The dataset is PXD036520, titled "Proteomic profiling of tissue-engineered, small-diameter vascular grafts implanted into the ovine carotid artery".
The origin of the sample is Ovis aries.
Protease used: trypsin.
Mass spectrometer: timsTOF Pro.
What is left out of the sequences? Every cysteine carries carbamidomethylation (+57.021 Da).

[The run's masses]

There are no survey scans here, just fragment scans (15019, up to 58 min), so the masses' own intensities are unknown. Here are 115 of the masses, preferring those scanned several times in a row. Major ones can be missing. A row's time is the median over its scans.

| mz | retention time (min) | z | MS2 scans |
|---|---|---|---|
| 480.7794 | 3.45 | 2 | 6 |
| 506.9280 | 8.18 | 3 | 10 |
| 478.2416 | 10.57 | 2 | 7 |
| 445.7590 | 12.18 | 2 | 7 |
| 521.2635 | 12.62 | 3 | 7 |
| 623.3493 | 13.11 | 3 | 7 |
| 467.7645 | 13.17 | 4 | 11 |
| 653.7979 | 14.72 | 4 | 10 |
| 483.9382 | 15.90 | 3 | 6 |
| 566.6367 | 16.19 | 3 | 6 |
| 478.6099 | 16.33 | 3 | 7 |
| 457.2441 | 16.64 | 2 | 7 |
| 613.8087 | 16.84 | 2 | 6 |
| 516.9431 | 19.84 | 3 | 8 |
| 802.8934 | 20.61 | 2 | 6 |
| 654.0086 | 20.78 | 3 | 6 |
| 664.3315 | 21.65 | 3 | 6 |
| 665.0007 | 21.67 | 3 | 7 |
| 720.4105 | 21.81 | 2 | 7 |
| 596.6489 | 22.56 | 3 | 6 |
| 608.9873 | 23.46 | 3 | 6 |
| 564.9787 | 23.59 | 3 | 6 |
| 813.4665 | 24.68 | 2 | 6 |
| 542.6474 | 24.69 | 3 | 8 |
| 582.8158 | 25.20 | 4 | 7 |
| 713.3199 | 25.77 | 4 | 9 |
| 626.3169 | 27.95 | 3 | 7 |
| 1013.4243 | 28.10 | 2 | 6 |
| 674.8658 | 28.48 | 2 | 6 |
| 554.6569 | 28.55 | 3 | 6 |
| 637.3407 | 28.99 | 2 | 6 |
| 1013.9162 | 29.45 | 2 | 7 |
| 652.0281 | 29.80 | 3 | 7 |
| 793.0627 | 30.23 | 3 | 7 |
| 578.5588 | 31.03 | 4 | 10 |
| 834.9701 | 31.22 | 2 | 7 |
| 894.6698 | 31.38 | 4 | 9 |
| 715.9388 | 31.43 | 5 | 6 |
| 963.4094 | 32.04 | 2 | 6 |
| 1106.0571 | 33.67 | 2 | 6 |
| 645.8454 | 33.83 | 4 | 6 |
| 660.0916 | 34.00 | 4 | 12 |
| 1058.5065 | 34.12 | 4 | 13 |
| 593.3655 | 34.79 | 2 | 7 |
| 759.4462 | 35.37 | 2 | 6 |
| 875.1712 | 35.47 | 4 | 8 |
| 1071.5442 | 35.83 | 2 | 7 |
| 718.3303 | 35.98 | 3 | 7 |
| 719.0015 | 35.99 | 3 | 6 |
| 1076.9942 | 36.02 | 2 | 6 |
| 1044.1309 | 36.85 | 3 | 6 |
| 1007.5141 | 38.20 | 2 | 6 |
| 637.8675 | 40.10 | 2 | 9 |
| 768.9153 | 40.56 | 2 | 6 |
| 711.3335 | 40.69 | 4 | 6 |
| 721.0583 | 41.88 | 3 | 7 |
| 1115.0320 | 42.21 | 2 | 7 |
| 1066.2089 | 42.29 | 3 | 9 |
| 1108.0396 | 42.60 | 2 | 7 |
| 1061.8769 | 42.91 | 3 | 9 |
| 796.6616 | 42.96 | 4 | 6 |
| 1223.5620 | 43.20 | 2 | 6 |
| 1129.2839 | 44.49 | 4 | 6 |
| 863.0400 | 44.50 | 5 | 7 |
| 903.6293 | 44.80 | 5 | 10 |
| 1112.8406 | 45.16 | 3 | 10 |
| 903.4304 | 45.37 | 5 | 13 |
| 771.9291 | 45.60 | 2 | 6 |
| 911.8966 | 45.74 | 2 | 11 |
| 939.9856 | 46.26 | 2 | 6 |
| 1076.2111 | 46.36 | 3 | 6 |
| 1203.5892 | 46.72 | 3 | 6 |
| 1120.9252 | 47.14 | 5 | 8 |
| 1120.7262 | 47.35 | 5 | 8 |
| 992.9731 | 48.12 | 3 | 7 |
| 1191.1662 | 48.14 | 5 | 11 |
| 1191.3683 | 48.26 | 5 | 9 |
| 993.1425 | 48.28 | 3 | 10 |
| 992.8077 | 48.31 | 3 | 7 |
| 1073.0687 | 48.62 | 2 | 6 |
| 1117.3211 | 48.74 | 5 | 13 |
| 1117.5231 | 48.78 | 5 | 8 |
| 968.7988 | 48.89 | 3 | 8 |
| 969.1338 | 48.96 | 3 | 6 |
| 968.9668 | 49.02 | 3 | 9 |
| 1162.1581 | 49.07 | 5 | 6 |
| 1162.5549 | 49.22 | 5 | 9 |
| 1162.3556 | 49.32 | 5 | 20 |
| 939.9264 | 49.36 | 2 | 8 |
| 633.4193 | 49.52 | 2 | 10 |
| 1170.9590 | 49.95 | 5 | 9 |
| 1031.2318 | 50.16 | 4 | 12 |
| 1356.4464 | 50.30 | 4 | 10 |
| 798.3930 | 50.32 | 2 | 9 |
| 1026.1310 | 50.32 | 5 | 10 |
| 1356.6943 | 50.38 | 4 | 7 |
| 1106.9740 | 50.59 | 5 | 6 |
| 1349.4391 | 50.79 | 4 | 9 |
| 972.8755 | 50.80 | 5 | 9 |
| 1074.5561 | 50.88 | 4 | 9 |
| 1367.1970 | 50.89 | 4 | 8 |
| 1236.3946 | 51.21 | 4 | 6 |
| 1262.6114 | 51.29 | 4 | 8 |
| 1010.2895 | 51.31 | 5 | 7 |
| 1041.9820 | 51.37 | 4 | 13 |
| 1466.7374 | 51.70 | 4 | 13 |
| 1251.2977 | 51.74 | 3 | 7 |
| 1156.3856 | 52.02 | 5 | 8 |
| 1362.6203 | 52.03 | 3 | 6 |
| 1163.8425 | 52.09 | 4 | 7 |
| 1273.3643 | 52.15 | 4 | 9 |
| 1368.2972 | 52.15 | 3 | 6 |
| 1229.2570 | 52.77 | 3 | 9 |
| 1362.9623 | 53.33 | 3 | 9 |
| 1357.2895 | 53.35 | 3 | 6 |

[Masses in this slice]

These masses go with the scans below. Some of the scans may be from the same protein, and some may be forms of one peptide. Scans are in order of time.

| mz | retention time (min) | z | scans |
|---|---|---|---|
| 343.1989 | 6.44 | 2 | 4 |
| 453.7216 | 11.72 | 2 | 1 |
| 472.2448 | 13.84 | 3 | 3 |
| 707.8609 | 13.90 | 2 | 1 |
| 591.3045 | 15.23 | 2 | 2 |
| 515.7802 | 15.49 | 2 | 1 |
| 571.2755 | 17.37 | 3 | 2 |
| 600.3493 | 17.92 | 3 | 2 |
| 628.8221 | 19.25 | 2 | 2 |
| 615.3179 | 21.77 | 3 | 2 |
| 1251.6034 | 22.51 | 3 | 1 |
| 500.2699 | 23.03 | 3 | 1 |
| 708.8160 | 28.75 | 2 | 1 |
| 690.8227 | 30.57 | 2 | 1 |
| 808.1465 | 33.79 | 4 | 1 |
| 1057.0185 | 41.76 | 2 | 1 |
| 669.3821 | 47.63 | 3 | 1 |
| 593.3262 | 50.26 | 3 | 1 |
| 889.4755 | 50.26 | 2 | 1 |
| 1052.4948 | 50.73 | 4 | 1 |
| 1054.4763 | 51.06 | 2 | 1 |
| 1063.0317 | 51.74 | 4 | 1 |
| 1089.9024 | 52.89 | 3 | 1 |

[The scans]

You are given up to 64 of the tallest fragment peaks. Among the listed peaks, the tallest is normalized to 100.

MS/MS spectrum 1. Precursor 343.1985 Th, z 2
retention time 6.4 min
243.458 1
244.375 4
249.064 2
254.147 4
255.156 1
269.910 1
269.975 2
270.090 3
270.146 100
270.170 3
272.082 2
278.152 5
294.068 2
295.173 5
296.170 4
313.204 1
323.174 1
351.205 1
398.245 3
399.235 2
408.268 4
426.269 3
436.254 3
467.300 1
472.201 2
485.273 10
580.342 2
Leading candidate: unassigned

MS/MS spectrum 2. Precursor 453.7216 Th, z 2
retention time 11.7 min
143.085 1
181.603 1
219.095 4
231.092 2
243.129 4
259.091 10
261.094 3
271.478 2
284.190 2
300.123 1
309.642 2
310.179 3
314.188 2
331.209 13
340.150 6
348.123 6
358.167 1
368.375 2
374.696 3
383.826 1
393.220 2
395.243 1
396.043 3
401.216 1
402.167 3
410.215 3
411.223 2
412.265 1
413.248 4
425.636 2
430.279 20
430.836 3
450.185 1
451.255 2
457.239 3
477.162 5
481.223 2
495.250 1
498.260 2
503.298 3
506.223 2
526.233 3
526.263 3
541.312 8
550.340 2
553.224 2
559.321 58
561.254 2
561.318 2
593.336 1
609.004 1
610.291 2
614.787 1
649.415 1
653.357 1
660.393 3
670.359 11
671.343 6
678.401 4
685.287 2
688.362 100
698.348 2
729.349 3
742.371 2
Leading candidate: SMEEVVGR
Estimated confidence: 99%
Source protein: Aldehyde dehydrogenase 2 family member (ALDH2, A0AC11D0X2)
Marked peaks:
| m/z | ion |
|---|---|
| 331.209 | y3 |
| 430.279 | y4 |
| 559.321 | y5 |
| 688.362 | y6 |
| 348.123 | b3 |
| 477.162 | b4 |
| 412.265 | y4-18 |
| 413.248 | y4-17 |
| 541.312 | y5-18 |
| 670.359 | y6-18 |
| 671.343 | y6-17 |
| 259.091 | internal EE |

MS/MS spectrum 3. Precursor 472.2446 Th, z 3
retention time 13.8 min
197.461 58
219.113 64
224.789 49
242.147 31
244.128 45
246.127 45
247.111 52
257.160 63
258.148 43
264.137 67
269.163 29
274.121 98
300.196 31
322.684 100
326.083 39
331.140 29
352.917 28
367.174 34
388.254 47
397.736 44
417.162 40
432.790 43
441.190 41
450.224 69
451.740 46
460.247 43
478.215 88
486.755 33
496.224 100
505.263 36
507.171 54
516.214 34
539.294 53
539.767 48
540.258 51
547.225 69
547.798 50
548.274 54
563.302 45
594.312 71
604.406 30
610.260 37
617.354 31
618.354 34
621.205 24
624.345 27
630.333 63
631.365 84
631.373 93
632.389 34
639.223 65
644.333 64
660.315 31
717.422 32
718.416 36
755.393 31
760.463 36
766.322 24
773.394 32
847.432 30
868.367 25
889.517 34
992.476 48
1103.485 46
Leading candidate: QYGFCKGSVIQK
Estimated confidence: 90%
Source protein: Alpha-2-HS-glycoprotein (AHSG, P29701)
Marked peaks:
| m/z | ion |
|---|---|
| 388.254 | y3 |
| 631.373 | y6 |
| 460.247 | y8^2 |
| 496.224 | b4 |
| 257.160 | y2-18 |
| 258.148 | y2-17 |
| 451.740 | y8-17^2 |
| 274.121 | b2-18 |
| 331.140 | b3-18 |
| 478.215 | b4-18 |
| 639.223 | b5-17 |
| 766.322 | b6-18 |
| 264.137 | a2 |
| 244.128 | internal GSV |

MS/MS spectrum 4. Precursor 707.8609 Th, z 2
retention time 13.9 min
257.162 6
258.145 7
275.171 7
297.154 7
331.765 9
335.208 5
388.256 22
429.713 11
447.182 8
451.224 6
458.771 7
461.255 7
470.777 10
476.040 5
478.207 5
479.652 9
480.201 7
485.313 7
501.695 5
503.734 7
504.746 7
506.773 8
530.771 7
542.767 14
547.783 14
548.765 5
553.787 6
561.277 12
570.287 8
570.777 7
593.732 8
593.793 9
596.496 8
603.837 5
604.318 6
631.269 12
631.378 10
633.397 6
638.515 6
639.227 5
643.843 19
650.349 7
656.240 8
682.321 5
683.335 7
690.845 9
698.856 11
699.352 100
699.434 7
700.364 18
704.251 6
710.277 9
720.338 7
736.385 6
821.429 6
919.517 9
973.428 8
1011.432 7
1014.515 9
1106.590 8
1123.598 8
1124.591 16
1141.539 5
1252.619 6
Leading candidate: QYGFCKGSVIQK
Estimated confidence: 99%
Source protein: Alpha-2-HS-glycoprotein (AHSG, P29701)
Marked peaks:
| m/z | ion |
|---|---|
| 275.171 | y2 |
| 388.256 | y3 |
| 631.378 | y6 |
| 919.517 | y8 |
| 1123.598 | y10 |
| 643.843 | y11^2 |
| 656.240 | b5 |
| 570.777 | b10^2 |
| 257.162 | y2-18 |
| 258.145 | y2-17 |
| 553.787 | y10-17^2 |
| 478.207 | b4-18 |
| 639.227 | b5-17 |
| 698.856 | parent-18^2 |
| 699.352 | parent-17^2 |

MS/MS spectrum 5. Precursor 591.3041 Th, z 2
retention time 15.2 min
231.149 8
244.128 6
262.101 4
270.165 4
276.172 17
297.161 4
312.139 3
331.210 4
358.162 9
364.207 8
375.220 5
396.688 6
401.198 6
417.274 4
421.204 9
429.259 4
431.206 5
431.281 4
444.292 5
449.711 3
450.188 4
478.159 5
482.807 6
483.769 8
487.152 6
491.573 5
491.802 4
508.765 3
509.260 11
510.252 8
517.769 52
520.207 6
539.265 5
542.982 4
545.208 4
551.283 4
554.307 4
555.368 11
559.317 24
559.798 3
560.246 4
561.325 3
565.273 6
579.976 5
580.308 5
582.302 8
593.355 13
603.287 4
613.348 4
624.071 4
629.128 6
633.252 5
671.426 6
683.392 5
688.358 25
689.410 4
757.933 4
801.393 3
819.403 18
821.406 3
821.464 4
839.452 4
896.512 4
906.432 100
Compared with scan 2, this peptide measures about 275.16 Da heavier. The peaks in common include scan 2's y3, y5 and y6.
Leading candidate: FKSMEEVVGR
Estimated confidence: 99%
Source protein: Aldehyde dehydrogenase 2 family member (ALDH2, A0AC11D0X2)
Marked peaks:
| m/z | ion |
|---|---|
| 331.210 | y3 |
| 559.317 | y5 |
| 688.358 | y6 |
| 819.403 | y7 |
| 906.432 | y8 |
| 517.769 | y9^2 |
| 276.172 | b2 |
| 801.393 | y7-18 |
| 401.198 | y7-18^2 |
| 508.765 | y9-18^2 |
| 509.260 | y9-17^2 |
| 582.302 | parent-18^2 |
| 358.162 | internal EEV |

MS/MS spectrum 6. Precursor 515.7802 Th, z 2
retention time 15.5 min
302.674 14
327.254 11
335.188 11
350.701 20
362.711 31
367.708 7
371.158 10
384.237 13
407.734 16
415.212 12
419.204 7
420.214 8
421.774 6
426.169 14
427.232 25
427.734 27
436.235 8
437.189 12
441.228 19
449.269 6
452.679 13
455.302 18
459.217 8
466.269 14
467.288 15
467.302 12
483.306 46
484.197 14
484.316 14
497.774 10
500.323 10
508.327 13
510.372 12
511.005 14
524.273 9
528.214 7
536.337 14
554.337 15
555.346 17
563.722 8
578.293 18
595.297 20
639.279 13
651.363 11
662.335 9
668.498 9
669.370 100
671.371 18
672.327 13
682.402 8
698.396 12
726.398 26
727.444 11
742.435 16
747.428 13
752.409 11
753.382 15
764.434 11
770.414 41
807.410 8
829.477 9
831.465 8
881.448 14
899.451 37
Leading candidate: QRVVADTEL
Estimated confidence: 99%
Source protein: CD34 molecule (CD34, A0AC11C9P6)
Marked peaks:
| m/z | ion |
|---|---|
| 384.237 | b3 |
| 483.306 | b4 |
| 554.337 | b5 |
| 669.370 | b6 |
| 335.188 | b6^2 |
| 770.414 | b7 |
| 899.451 | b8 |
| 459.217 | y4-18 |
| 466.269 | b4-17 |
| 536.337 | b5-18 |
| 651.363 | b6-18 |
| 752.409 | b7-18 |
| 753.382 | b7-17 |
| 881.448 | b8-18 |
| 441.228 | b8-18^2 |

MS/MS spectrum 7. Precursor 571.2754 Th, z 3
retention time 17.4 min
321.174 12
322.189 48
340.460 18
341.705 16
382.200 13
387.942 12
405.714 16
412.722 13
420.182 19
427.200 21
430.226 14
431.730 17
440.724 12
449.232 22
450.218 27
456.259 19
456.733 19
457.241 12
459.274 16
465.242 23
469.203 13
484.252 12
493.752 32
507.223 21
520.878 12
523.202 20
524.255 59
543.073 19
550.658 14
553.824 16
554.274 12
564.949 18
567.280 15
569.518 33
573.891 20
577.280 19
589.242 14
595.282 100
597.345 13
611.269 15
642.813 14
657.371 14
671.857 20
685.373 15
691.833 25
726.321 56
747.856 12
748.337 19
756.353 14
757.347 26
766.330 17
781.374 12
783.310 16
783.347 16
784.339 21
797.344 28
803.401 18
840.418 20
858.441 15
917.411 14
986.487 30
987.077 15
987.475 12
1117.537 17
Leading candidate: SLERPTSSAGMASDFR
Estimated confidence: 99%
Source protein: Sorbin and SH3 domain containing 2 (SORBS2, A0AC11C2U7)
Marked peaks:
| m/z | ion |
|---|---|
| 322.189 | y2 |
| 524.255 | y4 |
| 595.282 | y5 |
| 726.321 | y6 |
| 783.347 | y7 |
| 691.833 | y13^2 |
| 756.353 | y14^2 |
| 858.441 | b8 |
| 465.242 | b9^2 |
| 986.487 | b10 |
| 493.752 | b10^2 |
| 1117.537 | b11 |
| 420.182 | y3-17 |
| 507.223 | y4-17 |
| 577.280 | y5-18 |
| 766.330 | y7-17 |
| 840.418 | b8-18 |
| 456.733 | b9-17^2 |
| 484.252 | internal ERPT |

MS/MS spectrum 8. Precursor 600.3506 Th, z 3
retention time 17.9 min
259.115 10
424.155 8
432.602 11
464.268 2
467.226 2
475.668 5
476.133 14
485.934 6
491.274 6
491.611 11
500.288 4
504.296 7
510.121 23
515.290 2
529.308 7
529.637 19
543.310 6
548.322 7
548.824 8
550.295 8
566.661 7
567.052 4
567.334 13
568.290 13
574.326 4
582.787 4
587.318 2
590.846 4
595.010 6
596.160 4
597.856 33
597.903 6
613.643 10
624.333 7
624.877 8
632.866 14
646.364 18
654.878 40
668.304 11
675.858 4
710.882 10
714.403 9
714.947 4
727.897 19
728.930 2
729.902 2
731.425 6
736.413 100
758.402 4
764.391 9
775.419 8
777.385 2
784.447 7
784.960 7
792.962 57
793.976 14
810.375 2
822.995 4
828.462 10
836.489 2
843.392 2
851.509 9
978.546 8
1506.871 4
Leading candidate: TLIYNVNKRPSGIPAR
Estimated confidence: 90%
Source protein: Ig-like domain-containing protein (JEQ12_007519, A0A836CVC6)
Marked peaks:
| m/z | ion |
|---|---|
| 548.322 | y10^2 |
| 597.856 | y11^2 |
| 654.878 | y12^2 |
| 736.413 | y13^2 |
| 491.274 | y13^3 |
| 792.962 | y14^2 |
| 728.930 | b13^2 |
| 836.489 | y8-17 |
| 646.364 | y12-17^2 |
| 727.897 | y13-17^2 |
| 784.447 | y14-17^2 |
| 587.318 | b5-18 |
| 543.310 | b9-17^2 |
| 548.824 | y10^2 iso1 |

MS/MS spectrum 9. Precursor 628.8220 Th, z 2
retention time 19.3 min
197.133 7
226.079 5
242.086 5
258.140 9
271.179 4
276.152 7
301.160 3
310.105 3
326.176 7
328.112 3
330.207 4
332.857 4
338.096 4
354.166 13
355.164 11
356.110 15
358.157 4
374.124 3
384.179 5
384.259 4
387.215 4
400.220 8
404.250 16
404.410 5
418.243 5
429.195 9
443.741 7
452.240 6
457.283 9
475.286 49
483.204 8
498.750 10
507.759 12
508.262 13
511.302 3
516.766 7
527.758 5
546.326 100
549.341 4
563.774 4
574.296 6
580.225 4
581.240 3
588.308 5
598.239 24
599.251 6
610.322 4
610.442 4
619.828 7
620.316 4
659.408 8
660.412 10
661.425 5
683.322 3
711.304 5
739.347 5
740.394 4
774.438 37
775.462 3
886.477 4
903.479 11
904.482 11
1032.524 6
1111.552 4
Leading candidate: (pyro)-QLEEDIAAKEK
Estimated confidence: 99%
Source protein: Tropomyosin 1 (TPM1, A0AC11BAQ7)
Marked peaks:
| m/z | ion |
|---|---|
| 276.152 | y2 |
| 404.250 | y3 |
| 475.286 | y4 |
| 546.326 | y5 |
| 659.408 | y6 |
| 330.207 | y6^2 |
| 774.438 | y7 |
| 903.479 | y8 |
| 452.240 | y8^2 |
| 1032.524 | y9 |
| 516.766 | y9^2 |
| 354.166 | b3 |
| 483.204 | b4 |
| 598.239 | b5 |
| 258.140 | y2-18 |
| 457.283 | y4-18 |
| 507.759 | y9-18^2 |
| 580.225 | b5-18 |
| 326.176 | a3 |
| 620.316 | parent-17^2 |
| 271.179 | internal AAK |
| 384.259 | internal IAAK |
| 400.220 | internal AAKE |
| 429.195 | internal EDIA |
| 508.262 | y9-18^2 iso1 |
| 904.482 | y8 iso1 |

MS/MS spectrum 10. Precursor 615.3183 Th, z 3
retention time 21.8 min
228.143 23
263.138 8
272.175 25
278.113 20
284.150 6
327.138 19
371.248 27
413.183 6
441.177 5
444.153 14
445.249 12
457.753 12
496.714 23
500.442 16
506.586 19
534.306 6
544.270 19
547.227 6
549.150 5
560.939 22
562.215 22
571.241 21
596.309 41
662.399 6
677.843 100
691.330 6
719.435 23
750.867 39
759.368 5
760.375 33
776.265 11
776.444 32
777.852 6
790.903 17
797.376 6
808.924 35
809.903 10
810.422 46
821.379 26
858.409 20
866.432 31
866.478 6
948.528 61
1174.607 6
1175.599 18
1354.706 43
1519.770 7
Leading candidate: INVYYNEATGGKYVPR
Estimated confidence: 99%
Source protein: a variant or close relative of Tubulin beta class I (TUBB, A0AC11C8U7)
Marked peaks:
| m/z | ion |
|---|---|
| 272.175 | y2 |
| 534.306 | y4 |
| 662.399 | y5 |
| 776.444 | y7 |
| 948.528 | y9 |
| 596.309 | y11^2 |
| 677.843 | y12^2 |
| 759.368 | y13^2 |
| 506.586 | y13^3 |
| 750.867 | y13-17^2 |
| 441.177 | internal YYN |

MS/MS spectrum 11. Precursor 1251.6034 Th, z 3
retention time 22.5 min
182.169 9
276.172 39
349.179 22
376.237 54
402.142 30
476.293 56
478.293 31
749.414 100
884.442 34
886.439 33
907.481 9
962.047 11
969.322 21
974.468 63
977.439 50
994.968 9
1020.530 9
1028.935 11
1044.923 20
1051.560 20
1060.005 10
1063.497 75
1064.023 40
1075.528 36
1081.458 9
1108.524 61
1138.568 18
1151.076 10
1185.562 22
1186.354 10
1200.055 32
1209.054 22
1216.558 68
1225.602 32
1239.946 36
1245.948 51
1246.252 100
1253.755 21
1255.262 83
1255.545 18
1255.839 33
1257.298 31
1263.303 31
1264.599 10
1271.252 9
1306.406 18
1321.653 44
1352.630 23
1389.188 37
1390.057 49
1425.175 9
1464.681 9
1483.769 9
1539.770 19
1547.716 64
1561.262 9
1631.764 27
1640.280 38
Leading candidate: TVLCGTCGQPADKAPASGSGAQVGGSISSGSSASSVTVTR
Estimated confidence: 60%
Not ruled out: another sequence or form [40%]
Source protein: Prelamin-A/C (JEQ12_000979, A0A836APU3), if the peptide is right
Marked peaks:
| m/z | ion |
|---|---|
| 276.172 | y2 |
| 749.414 | y7 |
| 907.481 | y9 |
| 1138.568 | y12 |
| 1225.602 | y13 |
| 1539.770 | y17 |
| 1561.262 | y34^2 |
| 1640.280 | y36^2 |
| 1264.599 | b27^2 |
| 1321.653 | y14-17 |
| 1631.764 | y36-17^2 |

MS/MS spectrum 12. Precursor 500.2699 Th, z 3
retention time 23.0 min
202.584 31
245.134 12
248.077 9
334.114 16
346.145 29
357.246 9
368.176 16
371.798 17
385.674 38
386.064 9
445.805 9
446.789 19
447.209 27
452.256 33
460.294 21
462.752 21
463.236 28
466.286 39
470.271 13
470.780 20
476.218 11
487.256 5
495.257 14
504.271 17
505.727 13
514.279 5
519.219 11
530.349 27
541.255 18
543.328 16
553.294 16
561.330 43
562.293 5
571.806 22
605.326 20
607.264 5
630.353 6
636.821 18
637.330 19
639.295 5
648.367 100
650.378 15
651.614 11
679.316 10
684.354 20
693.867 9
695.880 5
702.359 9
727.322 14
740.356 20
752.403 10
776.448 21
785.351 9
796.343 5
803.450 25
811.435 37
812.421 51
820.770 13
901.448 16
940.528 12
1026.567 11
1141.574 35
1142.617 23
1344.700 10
Leading candidate: LLMDSKYSTLTAR
Estimated confidence: 99%
Source protein: LIM and cysteine rich domains 1 (LMCD1, A0AC11BH87)
Marked peaks:
| m/z | ion |
|---|---|
| 460.294 | y4 |
| 561.330 | y5 |
| 648.367 | y6 |
| 811.435 | y7 |
| 470.271 | y8^2 |
| 1026.567 | y9 |
| 1141.574 | y10 |
| 636.821 | y11^2 |
| 543.328 | y5-18 |
| 630.353 | y6-18 |
| 562.293 | y10-18^2 |
| 684.354 | y12-18^2 |

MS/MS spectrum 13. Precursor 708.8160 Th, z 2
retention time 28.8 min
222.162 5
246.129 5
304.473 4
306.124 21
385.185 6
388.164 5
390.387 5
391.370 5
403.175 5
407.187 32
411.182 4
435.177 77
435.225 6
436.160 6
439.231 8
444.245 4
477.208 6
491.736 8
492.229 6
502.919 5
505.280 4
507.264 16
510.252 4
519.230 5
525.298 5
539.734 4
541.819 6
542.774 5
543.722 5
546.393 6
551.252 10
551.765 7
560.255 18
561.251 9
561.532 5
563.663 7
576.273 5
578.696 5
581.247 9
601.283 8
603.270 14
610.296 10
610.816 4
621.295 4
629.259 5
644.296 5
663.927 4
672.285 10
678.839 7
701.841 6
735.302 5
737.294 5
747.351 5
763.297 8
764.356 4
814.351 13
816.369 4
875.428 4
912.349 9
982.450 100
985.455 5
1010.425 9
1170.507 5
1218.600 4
Leading candidate: (pyro)-QWHPACFVCTK
Estimated confidence: 99%
Source protein: LIM and cysteine rich domains 1 (LMCD1, A0AC11BH87)
Marked peaks:
| m/z | ion |
|---|---|
| 507.264 | y4 |
| 814.351 | y6 |
| 982.450 | y8 |
| 491.736 | y8^2 |
| 560.255 | y9^2 |
| 435.177 | b3 |
| 603.270 | b5 |
| 763.297 | b6 |
| 551.252 | y9-18^2 |
| 644.296 | y10-18^2 |
| 407.187 | a3 |
| 735.302 | a6 |

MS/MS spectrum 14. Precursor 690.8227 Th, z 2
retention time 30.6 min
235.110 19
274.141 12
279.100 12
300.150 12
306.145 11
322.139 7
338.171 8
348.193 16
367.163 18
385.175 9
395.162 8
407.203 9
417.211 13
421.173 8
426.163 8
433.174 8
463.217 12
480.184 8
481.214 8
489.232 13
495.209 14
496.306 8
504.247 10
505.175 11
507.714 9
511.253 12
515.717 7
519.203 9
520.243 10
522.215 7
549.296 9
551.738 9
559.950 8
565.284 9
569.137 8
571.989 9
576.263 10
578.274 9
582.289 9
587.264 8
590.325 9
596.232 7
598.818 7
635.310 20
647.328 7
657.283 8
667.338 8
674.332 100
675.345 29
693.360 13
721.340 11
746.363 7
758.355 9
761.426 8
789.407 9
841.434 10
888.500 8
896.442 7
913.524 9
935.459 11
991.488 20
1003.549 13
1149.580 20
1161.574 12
Leading candidate: ACGTFGIPCELR
Estimated confidence: 90%
Source protein: Bifunctional phosphoribosylaminoimidazole carboxylase/phosphoribosylaminoimidazole succinocarboxamide synthetase (JEQ12_017431, A0A836A221)
Marked peaks:
| m/z | ion |
|---|---|
| 674.332 | y5 |
| 991.488 | y8 |
| 1149.580 | y10 |
| 519.203 | b5-18 |

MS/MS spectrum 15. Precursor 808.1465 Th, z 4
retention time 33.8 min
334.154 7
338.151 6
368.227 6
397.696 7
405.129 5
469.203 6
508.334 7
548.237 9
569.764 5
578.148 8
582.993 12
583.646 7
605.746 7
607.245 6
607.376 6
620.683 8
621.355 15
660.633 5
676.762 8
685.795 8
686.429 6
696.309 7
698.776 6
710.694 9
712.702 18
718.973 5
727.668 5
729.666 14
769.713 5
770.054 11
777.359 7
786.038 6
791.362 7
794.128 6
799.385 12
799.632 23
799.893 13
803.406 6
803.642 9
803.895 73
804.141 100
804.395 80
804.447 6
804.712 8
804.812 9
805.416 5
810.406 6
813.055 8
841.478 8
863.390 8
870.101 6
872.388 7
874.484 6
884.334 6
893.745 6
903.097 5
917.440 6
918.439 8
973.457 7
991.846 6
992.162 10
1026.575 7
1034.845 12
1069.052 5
Leading candidate: QQTEHAVEGDCDIHVLKQDGQFSVLFTK
Estimated confidence: 90%
Source protein: Alpha-2-HS-glycoprotein (AHSG, P29701)
Marked peaks:
| m/z | ion |
|---|---|
| 607.376 | y5 |
| 841.478 | y7 |
| 1026.575 | y9 |
| 582.993 | y15^3 |
| 620.683 | y16^3 |
| 769.713 | y20^3 |
| 397.696 | b7^2 |
| 548.237 | b10^2 |
| 469.203 | b4-18 |
| 607.245 | b5-17 |
| 777.359 | b7-17 |
| 676.762 | b12-18^2 |
| 803.642 | parent-18^4 |
| 803.895 | parent-17^4 |
| 770.054 | y20^3 iso1 |
| 804.141 | parent-17^4 iso1 |
| 804.395 | parent-17^4 iso2 |

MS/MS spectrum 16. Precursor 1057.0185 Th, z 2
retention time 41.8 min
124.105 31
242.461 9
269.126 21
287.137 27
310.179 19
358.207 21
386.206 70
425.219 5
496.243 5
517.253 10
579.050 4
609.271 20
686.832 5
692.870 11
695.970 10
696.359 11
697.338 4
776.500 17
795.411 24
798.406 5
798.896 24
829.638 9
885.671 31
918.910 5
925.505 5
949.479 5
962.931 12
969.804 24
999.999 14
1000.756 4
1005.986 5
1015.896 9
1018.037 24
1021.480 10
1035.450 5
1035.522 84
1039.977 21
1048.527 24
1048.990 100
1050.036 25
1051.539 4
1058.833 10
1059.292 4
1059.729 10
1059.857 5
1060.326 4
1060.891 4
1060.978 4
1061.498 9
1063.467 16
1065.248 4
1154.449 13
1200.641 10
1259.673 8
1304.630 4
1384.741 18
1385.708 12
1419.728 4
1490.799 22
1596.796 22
Leading candidate: (carb)-ATAVMPDGQFKDISLADYK
Estimated confidence: 80%
Not ruled out: another sequence or form [20%]
Source protein: Peroxiredoxin-1 (JEQ12_000269, A0A836AHS9), if the peptide is right
Marked peaks:
| m/z | ion |
|---|---|
| 310.179 | y2 |
| 496.243 | y4 |
| 696.359 | y6 |
| 1384.741 | y12 |
| 692.870 | y12^2 |
| 1596.796 | y14 |
| 798.896 | y14^2 |
| 949.479 | y17^2 |
| 999.999 | y18^2 |
| 287.137 | b3 |
| 386.206 | b4 |
| 517.253 | b5 |
| 1061.498 | b10 |
| 1035.522 | y9-17 |
| 269.126 | b3-18 |
| 1048.527 | parent-17^2 |

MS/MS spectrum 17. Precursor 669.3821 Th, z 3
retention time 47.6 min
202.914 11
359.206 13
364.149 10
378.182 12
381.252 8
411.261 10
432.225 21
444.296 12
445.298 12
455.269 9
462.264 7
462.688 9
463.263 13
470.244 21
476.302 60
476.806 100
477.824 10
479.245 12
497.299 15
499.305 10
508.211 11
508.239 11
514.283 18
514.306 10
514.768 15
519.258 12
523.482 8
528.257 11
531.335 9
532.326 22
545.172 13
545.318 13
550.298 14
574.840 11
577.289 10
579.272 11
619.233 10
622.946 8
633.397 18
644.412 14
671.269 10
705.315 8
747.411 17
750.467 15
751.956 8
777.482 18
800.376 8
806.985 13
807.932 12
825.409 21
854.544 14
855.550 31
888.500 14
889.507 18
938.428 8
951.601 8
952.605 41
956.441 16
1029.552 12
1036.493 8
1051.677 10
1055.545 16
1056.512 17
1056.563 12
Leading candidate: MVFESFSKVPPLISGIVR
Estimated confidence: 90%
Source protein: Uncharacterized protein (LOC101115083, A0AC11BCS5)
Marked peaks:
| m/z | ion |
|---|---|
| 444.296 | y4 |
| 531.335 | y5 |
| 644.412 | y6 |
| 854.544 | y8 |
| 951.601 | y9 |
| 476.302 | y9^2 |
| 633.397 | y12^2 |
| 888.500 | y16^2 |
| 378.182 | b3 |
| 956.441 | b8 |
| 528.257 | b9^2 |
| 514.306 | y5-17 |
| 938.428 | b8-18 |
| 519.258 | b9-18^2 |
| 364.149 | internal FES |
| 411.261 | internal PLIS |

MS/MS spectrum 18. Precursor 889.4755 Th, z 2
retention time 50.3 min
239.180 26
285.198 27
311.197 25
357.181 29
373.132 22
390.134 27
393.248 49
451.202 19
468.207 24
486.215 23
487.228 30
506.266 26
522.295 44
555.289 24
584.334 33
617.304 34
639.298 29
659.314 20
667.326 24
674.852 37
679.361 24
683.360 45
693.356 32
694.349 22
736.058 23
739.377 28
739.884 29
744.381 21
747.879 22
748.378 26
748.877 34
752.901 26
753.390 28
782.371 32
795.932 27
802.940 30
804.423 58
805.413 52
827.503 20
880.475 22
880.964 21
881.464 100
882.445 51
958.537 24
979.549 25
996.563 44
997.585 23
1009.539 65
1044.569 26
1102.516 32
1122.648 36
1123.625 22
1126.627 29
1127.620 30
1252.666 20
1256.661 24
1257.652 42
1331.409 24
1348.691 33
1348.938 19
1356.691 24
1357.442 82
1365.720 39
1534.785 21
Leading candidate: GLLENELKVMEEFVK
Estimated confidence: 99%
Source protein: LIM and cysteine rich domains 1 (LMCD1, A0AC11BH87)
Marked peaks:
| m/z | ion |
|---|---|
| 393.248 | y3 |
| 522.295 | y4 |
| 782.371 | y6 |
| 1009.539 | y8 |
| 1365.720 | y11 |
| 683.360 | y11^2 |
| 747.879 | y12^2 |
| 804.423 | y13^2 |
| 996.563 | b9 |
| 1127.620 | b10 |
| 1256.661 | b11 |
| 693.356 | b12^2 |
| 1348.691 | y11-17 |
| 674.852 | y11-17^2 |
| 739.377 | y12-17^2 |
| 639.298 | b6-17 |
| 979.549 | b9-17 |
| 880.475 | parent-18^2 |
| 880.964 | parent-17^2 |
| 357.181 | internal LEN |
| 390.134 | internal MEE |
| 739.884 | y12-17^2 iso1 |
| 748.378 | y12^2 iso1 |
| 748.877 | y12^2 iso2 |

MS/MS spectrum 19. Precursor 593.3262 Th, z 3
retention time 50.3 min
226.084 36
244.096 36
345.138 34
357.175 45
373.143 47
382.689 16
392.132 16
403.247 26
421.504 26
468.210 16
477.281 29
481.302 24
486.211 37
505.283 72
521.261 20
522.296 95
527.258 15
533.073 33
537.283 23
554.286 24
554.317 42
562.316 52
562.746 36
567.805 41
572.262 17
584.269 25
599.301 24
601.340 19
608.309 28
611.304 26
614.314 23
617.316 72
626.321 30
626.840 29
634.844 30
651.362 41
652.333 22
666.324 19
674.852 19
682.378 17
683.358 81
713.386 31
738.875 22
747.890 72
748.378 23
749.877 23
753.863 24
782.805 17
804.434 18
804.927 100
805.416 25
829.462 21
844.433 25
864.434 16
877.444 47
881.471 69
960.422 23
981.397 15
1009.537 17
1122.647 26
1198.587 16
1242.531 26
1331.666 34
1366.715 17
Same neutral mass as scan 18, at another charge and at about the same time. Recurring here: scan 18's y4, y8, y11^2, y12^2 and y13^2.
Leading candidate: GLLENELKVMEEFVK
Estimated confidence: 90%
Source protein: LIM and cysteine rich domains 1 (LMCD1, A0AC11BH87)
Marked peaks:
| m/z | ion |
|---|---|
| 522.296 | y4 |
| 881.471 | y7 |
| 1009.537 | y8 |
| 505.283 | y8^2 |
| 1122.647 | y9 |
| 683.358 | y11^2 |
| 747.890 | y12^2 |
| 804.434 | y13^2 |
| 382.689 | y6-18^2 |
| 864.434 | y7-17 |
| 674.852 | y11-17^2 |
| 738.875 | y12-18^2 |

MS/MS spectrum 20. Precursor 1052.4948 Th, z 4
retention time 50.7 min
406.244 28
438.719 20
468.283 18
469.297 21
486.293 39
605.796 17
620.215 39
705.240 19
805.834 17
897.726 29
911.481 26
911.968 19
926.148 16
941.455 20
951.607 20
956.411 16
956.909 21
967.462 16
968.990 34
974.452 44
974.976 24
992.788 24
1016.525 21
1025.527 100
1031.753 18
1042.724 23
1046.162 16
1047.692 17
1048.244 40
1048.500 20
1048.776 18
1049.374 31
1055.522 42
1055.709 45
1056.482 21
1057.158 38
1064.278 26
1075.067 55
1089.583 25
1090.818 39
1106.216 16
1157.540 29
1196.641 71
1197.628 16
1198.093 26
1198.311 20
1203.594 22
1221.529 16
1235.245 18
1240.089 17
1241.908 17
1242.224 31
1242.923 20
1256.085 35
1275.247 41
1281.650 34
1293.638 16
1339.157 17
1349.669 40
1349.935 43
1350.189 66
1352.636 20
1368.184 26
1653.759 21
Leading candidate: LGTITPDGADVYSYDEDDMVLDPNLAEHLSHFGIDMLK
Estimated confidence: 60%
Not ruled out: another sequence or form [40%]
Source protein: Ubiquitin specific peptidase 5 (USP5, A0AC11CHS4), if the peptide is right
Marked peaks:
| m/z | ion |
|---|---|
| 911.481 | y16^2 |
| 968.990 | y17^2 |
| 1025.527 | y18^2 |
| 1075.067 | y19^2 |
| 1198.093 | y21^2 |
| 1056.482 | y27^3 |
| 486.293 | b5 |
| 941.455 | b10 |
| 1203.594 | b12 |
| 1016.525 | y18-18^2 |
| 468.283 | b5-18 |
| 1048.244 | parent-17^4 |
| 1048.500 | parent-17^4 iso1 |

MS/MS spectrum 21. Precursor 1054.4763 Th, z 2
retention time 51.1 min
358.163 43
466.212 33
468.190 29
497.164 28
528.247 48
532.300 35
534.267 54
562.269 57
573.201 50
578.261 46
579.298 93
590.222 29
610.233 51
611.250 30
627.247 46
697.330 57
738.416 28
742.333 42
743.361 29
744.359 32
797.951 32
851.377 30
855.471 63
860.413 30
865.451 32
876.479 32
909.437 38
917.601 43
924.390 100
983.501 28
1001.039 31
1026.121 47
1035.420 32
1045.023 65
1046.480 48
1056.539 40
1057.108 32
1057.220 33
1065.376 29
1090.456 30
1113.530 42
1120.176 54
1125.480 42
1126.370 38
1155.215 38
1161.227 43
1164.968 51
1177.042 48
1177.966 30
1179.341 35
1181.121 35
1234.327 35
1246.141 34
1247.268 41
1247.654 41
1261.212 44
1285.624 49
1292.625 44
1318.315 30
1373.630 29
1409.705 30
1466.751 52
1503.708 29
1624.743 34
Leading candidate: GFFNLYLQNSPEACDYGL
Estimated confidence: 90%
Source protein: Uncharacterized protein (LOC101115083, A0AC11BCS5)
Marked peaks:
| m/z | ion |
|---|---|
| 627.247 | y5 |
| 924.390 | y8 |
| 1125.480 | y10 |
| 466.212 | b4 |
| 579.298 | b5 |
| 983.501 | b8 |
| 1624.743 | y14-18 |
| 562.269 | b5-17 |

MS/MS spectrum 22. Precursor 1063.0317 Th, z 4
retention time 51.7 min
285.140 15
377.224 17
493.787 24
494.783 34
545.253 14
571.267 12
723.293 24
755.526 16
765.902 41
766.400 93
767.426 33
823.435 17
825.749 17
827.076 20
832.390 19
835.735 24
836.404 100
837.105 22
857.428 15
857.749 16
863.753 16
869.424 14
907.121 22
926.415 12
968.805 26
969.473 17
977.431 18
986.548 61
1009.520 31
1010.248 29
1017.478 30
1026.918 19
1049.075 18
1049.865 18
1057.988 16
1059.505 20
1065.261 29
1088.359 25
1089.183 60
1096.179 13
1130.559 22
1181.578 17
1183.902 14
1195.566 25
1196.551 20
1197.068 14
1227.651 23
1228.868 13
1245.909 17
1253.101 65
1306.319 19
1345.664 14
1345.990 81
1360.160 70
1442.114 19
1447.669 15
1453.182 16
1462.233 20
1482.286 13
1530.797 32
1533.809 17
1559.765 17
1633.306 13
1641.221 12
Leading candidate: TIPIDGDYFSYTRHEPVGVCGQIIPWNFPLLMQAWK
Estimated confidence: 60%
Not ruled out: another sequence or form [40%]
Source protein: Aldehyde dehydrogenase 2 family member (ALDH2, A0AC11D0X2), if the peptide is right
Marked peaks:
| m/z | ion |
|---|---|
| 986.548 | y8 |
| 493.787 | y8^2 |
| 1530.797 | y12 |
| 765.902 | y12^2 |
| 1227.651 | y21^2 |
| 1345.664 | y34^3 |
| 869.424 | b23^3 |
| 1360.160 | b24^2 |
| 907.121 | b24^3 |
| 1306.319 | b34^3 |

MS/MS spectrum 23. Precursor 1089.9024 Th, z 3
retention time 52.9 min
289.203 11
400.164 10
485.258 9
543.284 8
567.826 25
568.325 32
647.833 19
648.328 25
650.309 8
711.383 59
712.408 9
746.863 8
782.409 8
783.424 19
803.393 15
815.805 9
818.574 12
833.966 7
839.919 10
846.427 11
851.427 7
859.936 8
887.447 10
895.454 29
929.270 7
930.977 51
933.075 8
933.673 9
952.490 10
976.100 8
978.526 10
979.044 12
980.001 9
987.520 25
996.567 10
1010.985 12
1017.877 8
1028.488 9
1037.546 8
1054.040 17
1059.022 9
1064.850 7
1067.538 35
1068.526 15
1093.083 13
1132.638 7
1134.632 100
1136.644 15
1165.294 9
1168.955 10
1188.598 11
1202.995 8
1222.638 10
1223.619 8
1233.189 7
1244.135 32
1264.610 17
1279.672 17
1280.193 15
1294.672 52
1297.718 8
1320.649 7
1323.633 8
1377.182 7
Leading candidate: LFDQRFGEGLLEAELAALCPAALAPYYLR
Estimated confidence: 90%
Source protein: Heat shock protein family B (small) member 6 (HSPB6, A0AC11C6K2)
Marked peaks:
| m/z | ion |
|---|---|
| 711.383 | y5 |
| 782.409 | y6 |
| 1134.632 | y10 |
| 567.826 | y10^2 |
| 1294.672 | y11 |
| 647.833 | y11^2 |
| 803.393 | b14^2 |
| 859.936 | b15^2 |
| 895.454 | b16^2 |
| 930.977 | b17^2 |
| 987.520 | b18^2 |
| 1067.538 | b19^2 |
| 1222.638 | y23-17^2 |
| 846.427 | b7-18 |
| 851.427 | b15-17^2 |
| 978.526 | b18-18^2 |
| 1059.022 | b19-17^2 |
| 400.164 | internal CPAA |
| 568.325 | y10^2 iso1 |

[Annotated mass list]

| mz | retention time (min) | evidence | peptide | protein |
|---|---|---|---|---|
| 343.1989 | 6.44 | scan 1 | unassigned | - |
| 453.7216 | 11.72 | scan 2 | SMEEVVGR | ALDH2 |
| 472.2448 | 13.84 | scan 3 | QYGFCKGSVIQK | AHSG |
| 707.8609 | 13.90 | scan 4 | QYGFCKGSVIQK | AHSG |
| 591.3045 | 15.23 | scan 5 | FKSMEEVVGR | ALDH2 |
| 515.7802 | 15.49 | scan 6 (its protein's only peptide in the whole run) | QRVVADTEL | CD34 (rests on one peptide) |
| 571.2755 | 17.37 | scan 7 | SLERPTSSAGMASDFR | SORBS2 |
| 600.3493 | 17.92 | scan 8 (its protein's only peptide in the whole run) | TLIYNVNKRPSGIPAR | Ig-like domain-containing protein (A0A836CVC6) (rests on one peptide) |
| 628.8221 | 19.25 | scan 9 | (pyro)-QLEEDIAAKEK | TPM1 |
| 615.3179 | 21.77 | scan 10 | INVYYNEATGGKYVPR | a variant or close relative of TUBB |
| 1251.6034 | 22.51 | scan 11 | TVLCGTCGQPADKAPASGSGAQVGGSISSGSSASSVTVTR (uncertain) | Prelamin-A/C (A0A836APU3), if the peptide is right |
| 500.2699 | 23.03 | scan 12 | LLMDSKYSTLTAR | LMCD1 |
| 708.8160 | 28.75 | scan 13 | (pyro)-QWHPACFVCTK | LMCD1 |
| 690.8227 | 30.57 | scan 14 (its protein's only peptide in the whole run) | ACGTFGIPCELR | Bifunctional phosphoribosylaminoimidazole carboxylase/phosphoribosylaminoimidazole succinocarboxamide synthetase (A0A836A221) (rests on one peptide) |
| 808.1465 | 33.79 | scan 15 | QQTEHAVEGDCDIHVLKQDGQFSVLFTK | AHSG |
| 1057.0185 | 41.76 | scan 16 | (carb)-ATAVMPDGQFKDISLADYK (uncertain) | Peroxiredoxin-1 (A0A836AHS9), if the peptide is right |
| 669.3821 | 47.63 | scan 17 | MVFESFSKVPPLISGIVR | Uncharacterized protein (A0AC11BCS5) |
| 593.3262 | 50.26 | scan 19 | GLLENELKVMEEFVK | LMCD1 |
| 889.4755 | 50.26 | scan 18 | GLLENELKVMEEFVK | LMCD1 |
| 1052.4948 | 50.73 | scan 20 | LGTITPDGADVYSYDEDDMVLDPNLAEHLSHFGIDMLK (uncertain) | USP5, if the peptide is right |
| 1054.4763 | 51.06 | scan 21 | GFFNLYLQNSPEACDYGL | Uncharacterized protein (A0AC11BCS5) |
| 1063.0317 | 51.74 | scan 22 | TIPIDGDYFSYTRHEPVGVCGQIIPWNFPLLMQAWK (uncertain) | ALDH2, if the peptide is right |
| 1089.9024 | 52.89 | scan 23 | LFDQRFGEGLLEAELAALCPAALAPYYLR | HSPB6 |

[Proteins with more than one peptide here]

- Scans 2 and 5: 2 peptides of Aldehyde dehydrogenase 2 family member (ALDH2, A0AC11D0X2). These scans cover residues 556-565 of its 646 residues. Scan 22 may belong here too.
- Scans 3, 4 and 15: 2 peptides of Alpha-2-HS-glycoprotein (AHSG, P29701). These scans cover residues 104-131 and 226-237 of its 364 residues.
- Scans 12, 13, 18 and 19: 3 peptides of LIM and cysteine rich domains 1 (LMCD1, A0AC11BH87). These scans cover residues 72-84, 173-187 and 265-275 of its 363 residues.
- Scans 17 and 21: 2 peptides of Uncharacterized protein (LOC101115083, A0AC11BCS5). These scans cover residues 115-132 and 224-241 of its 241 residues.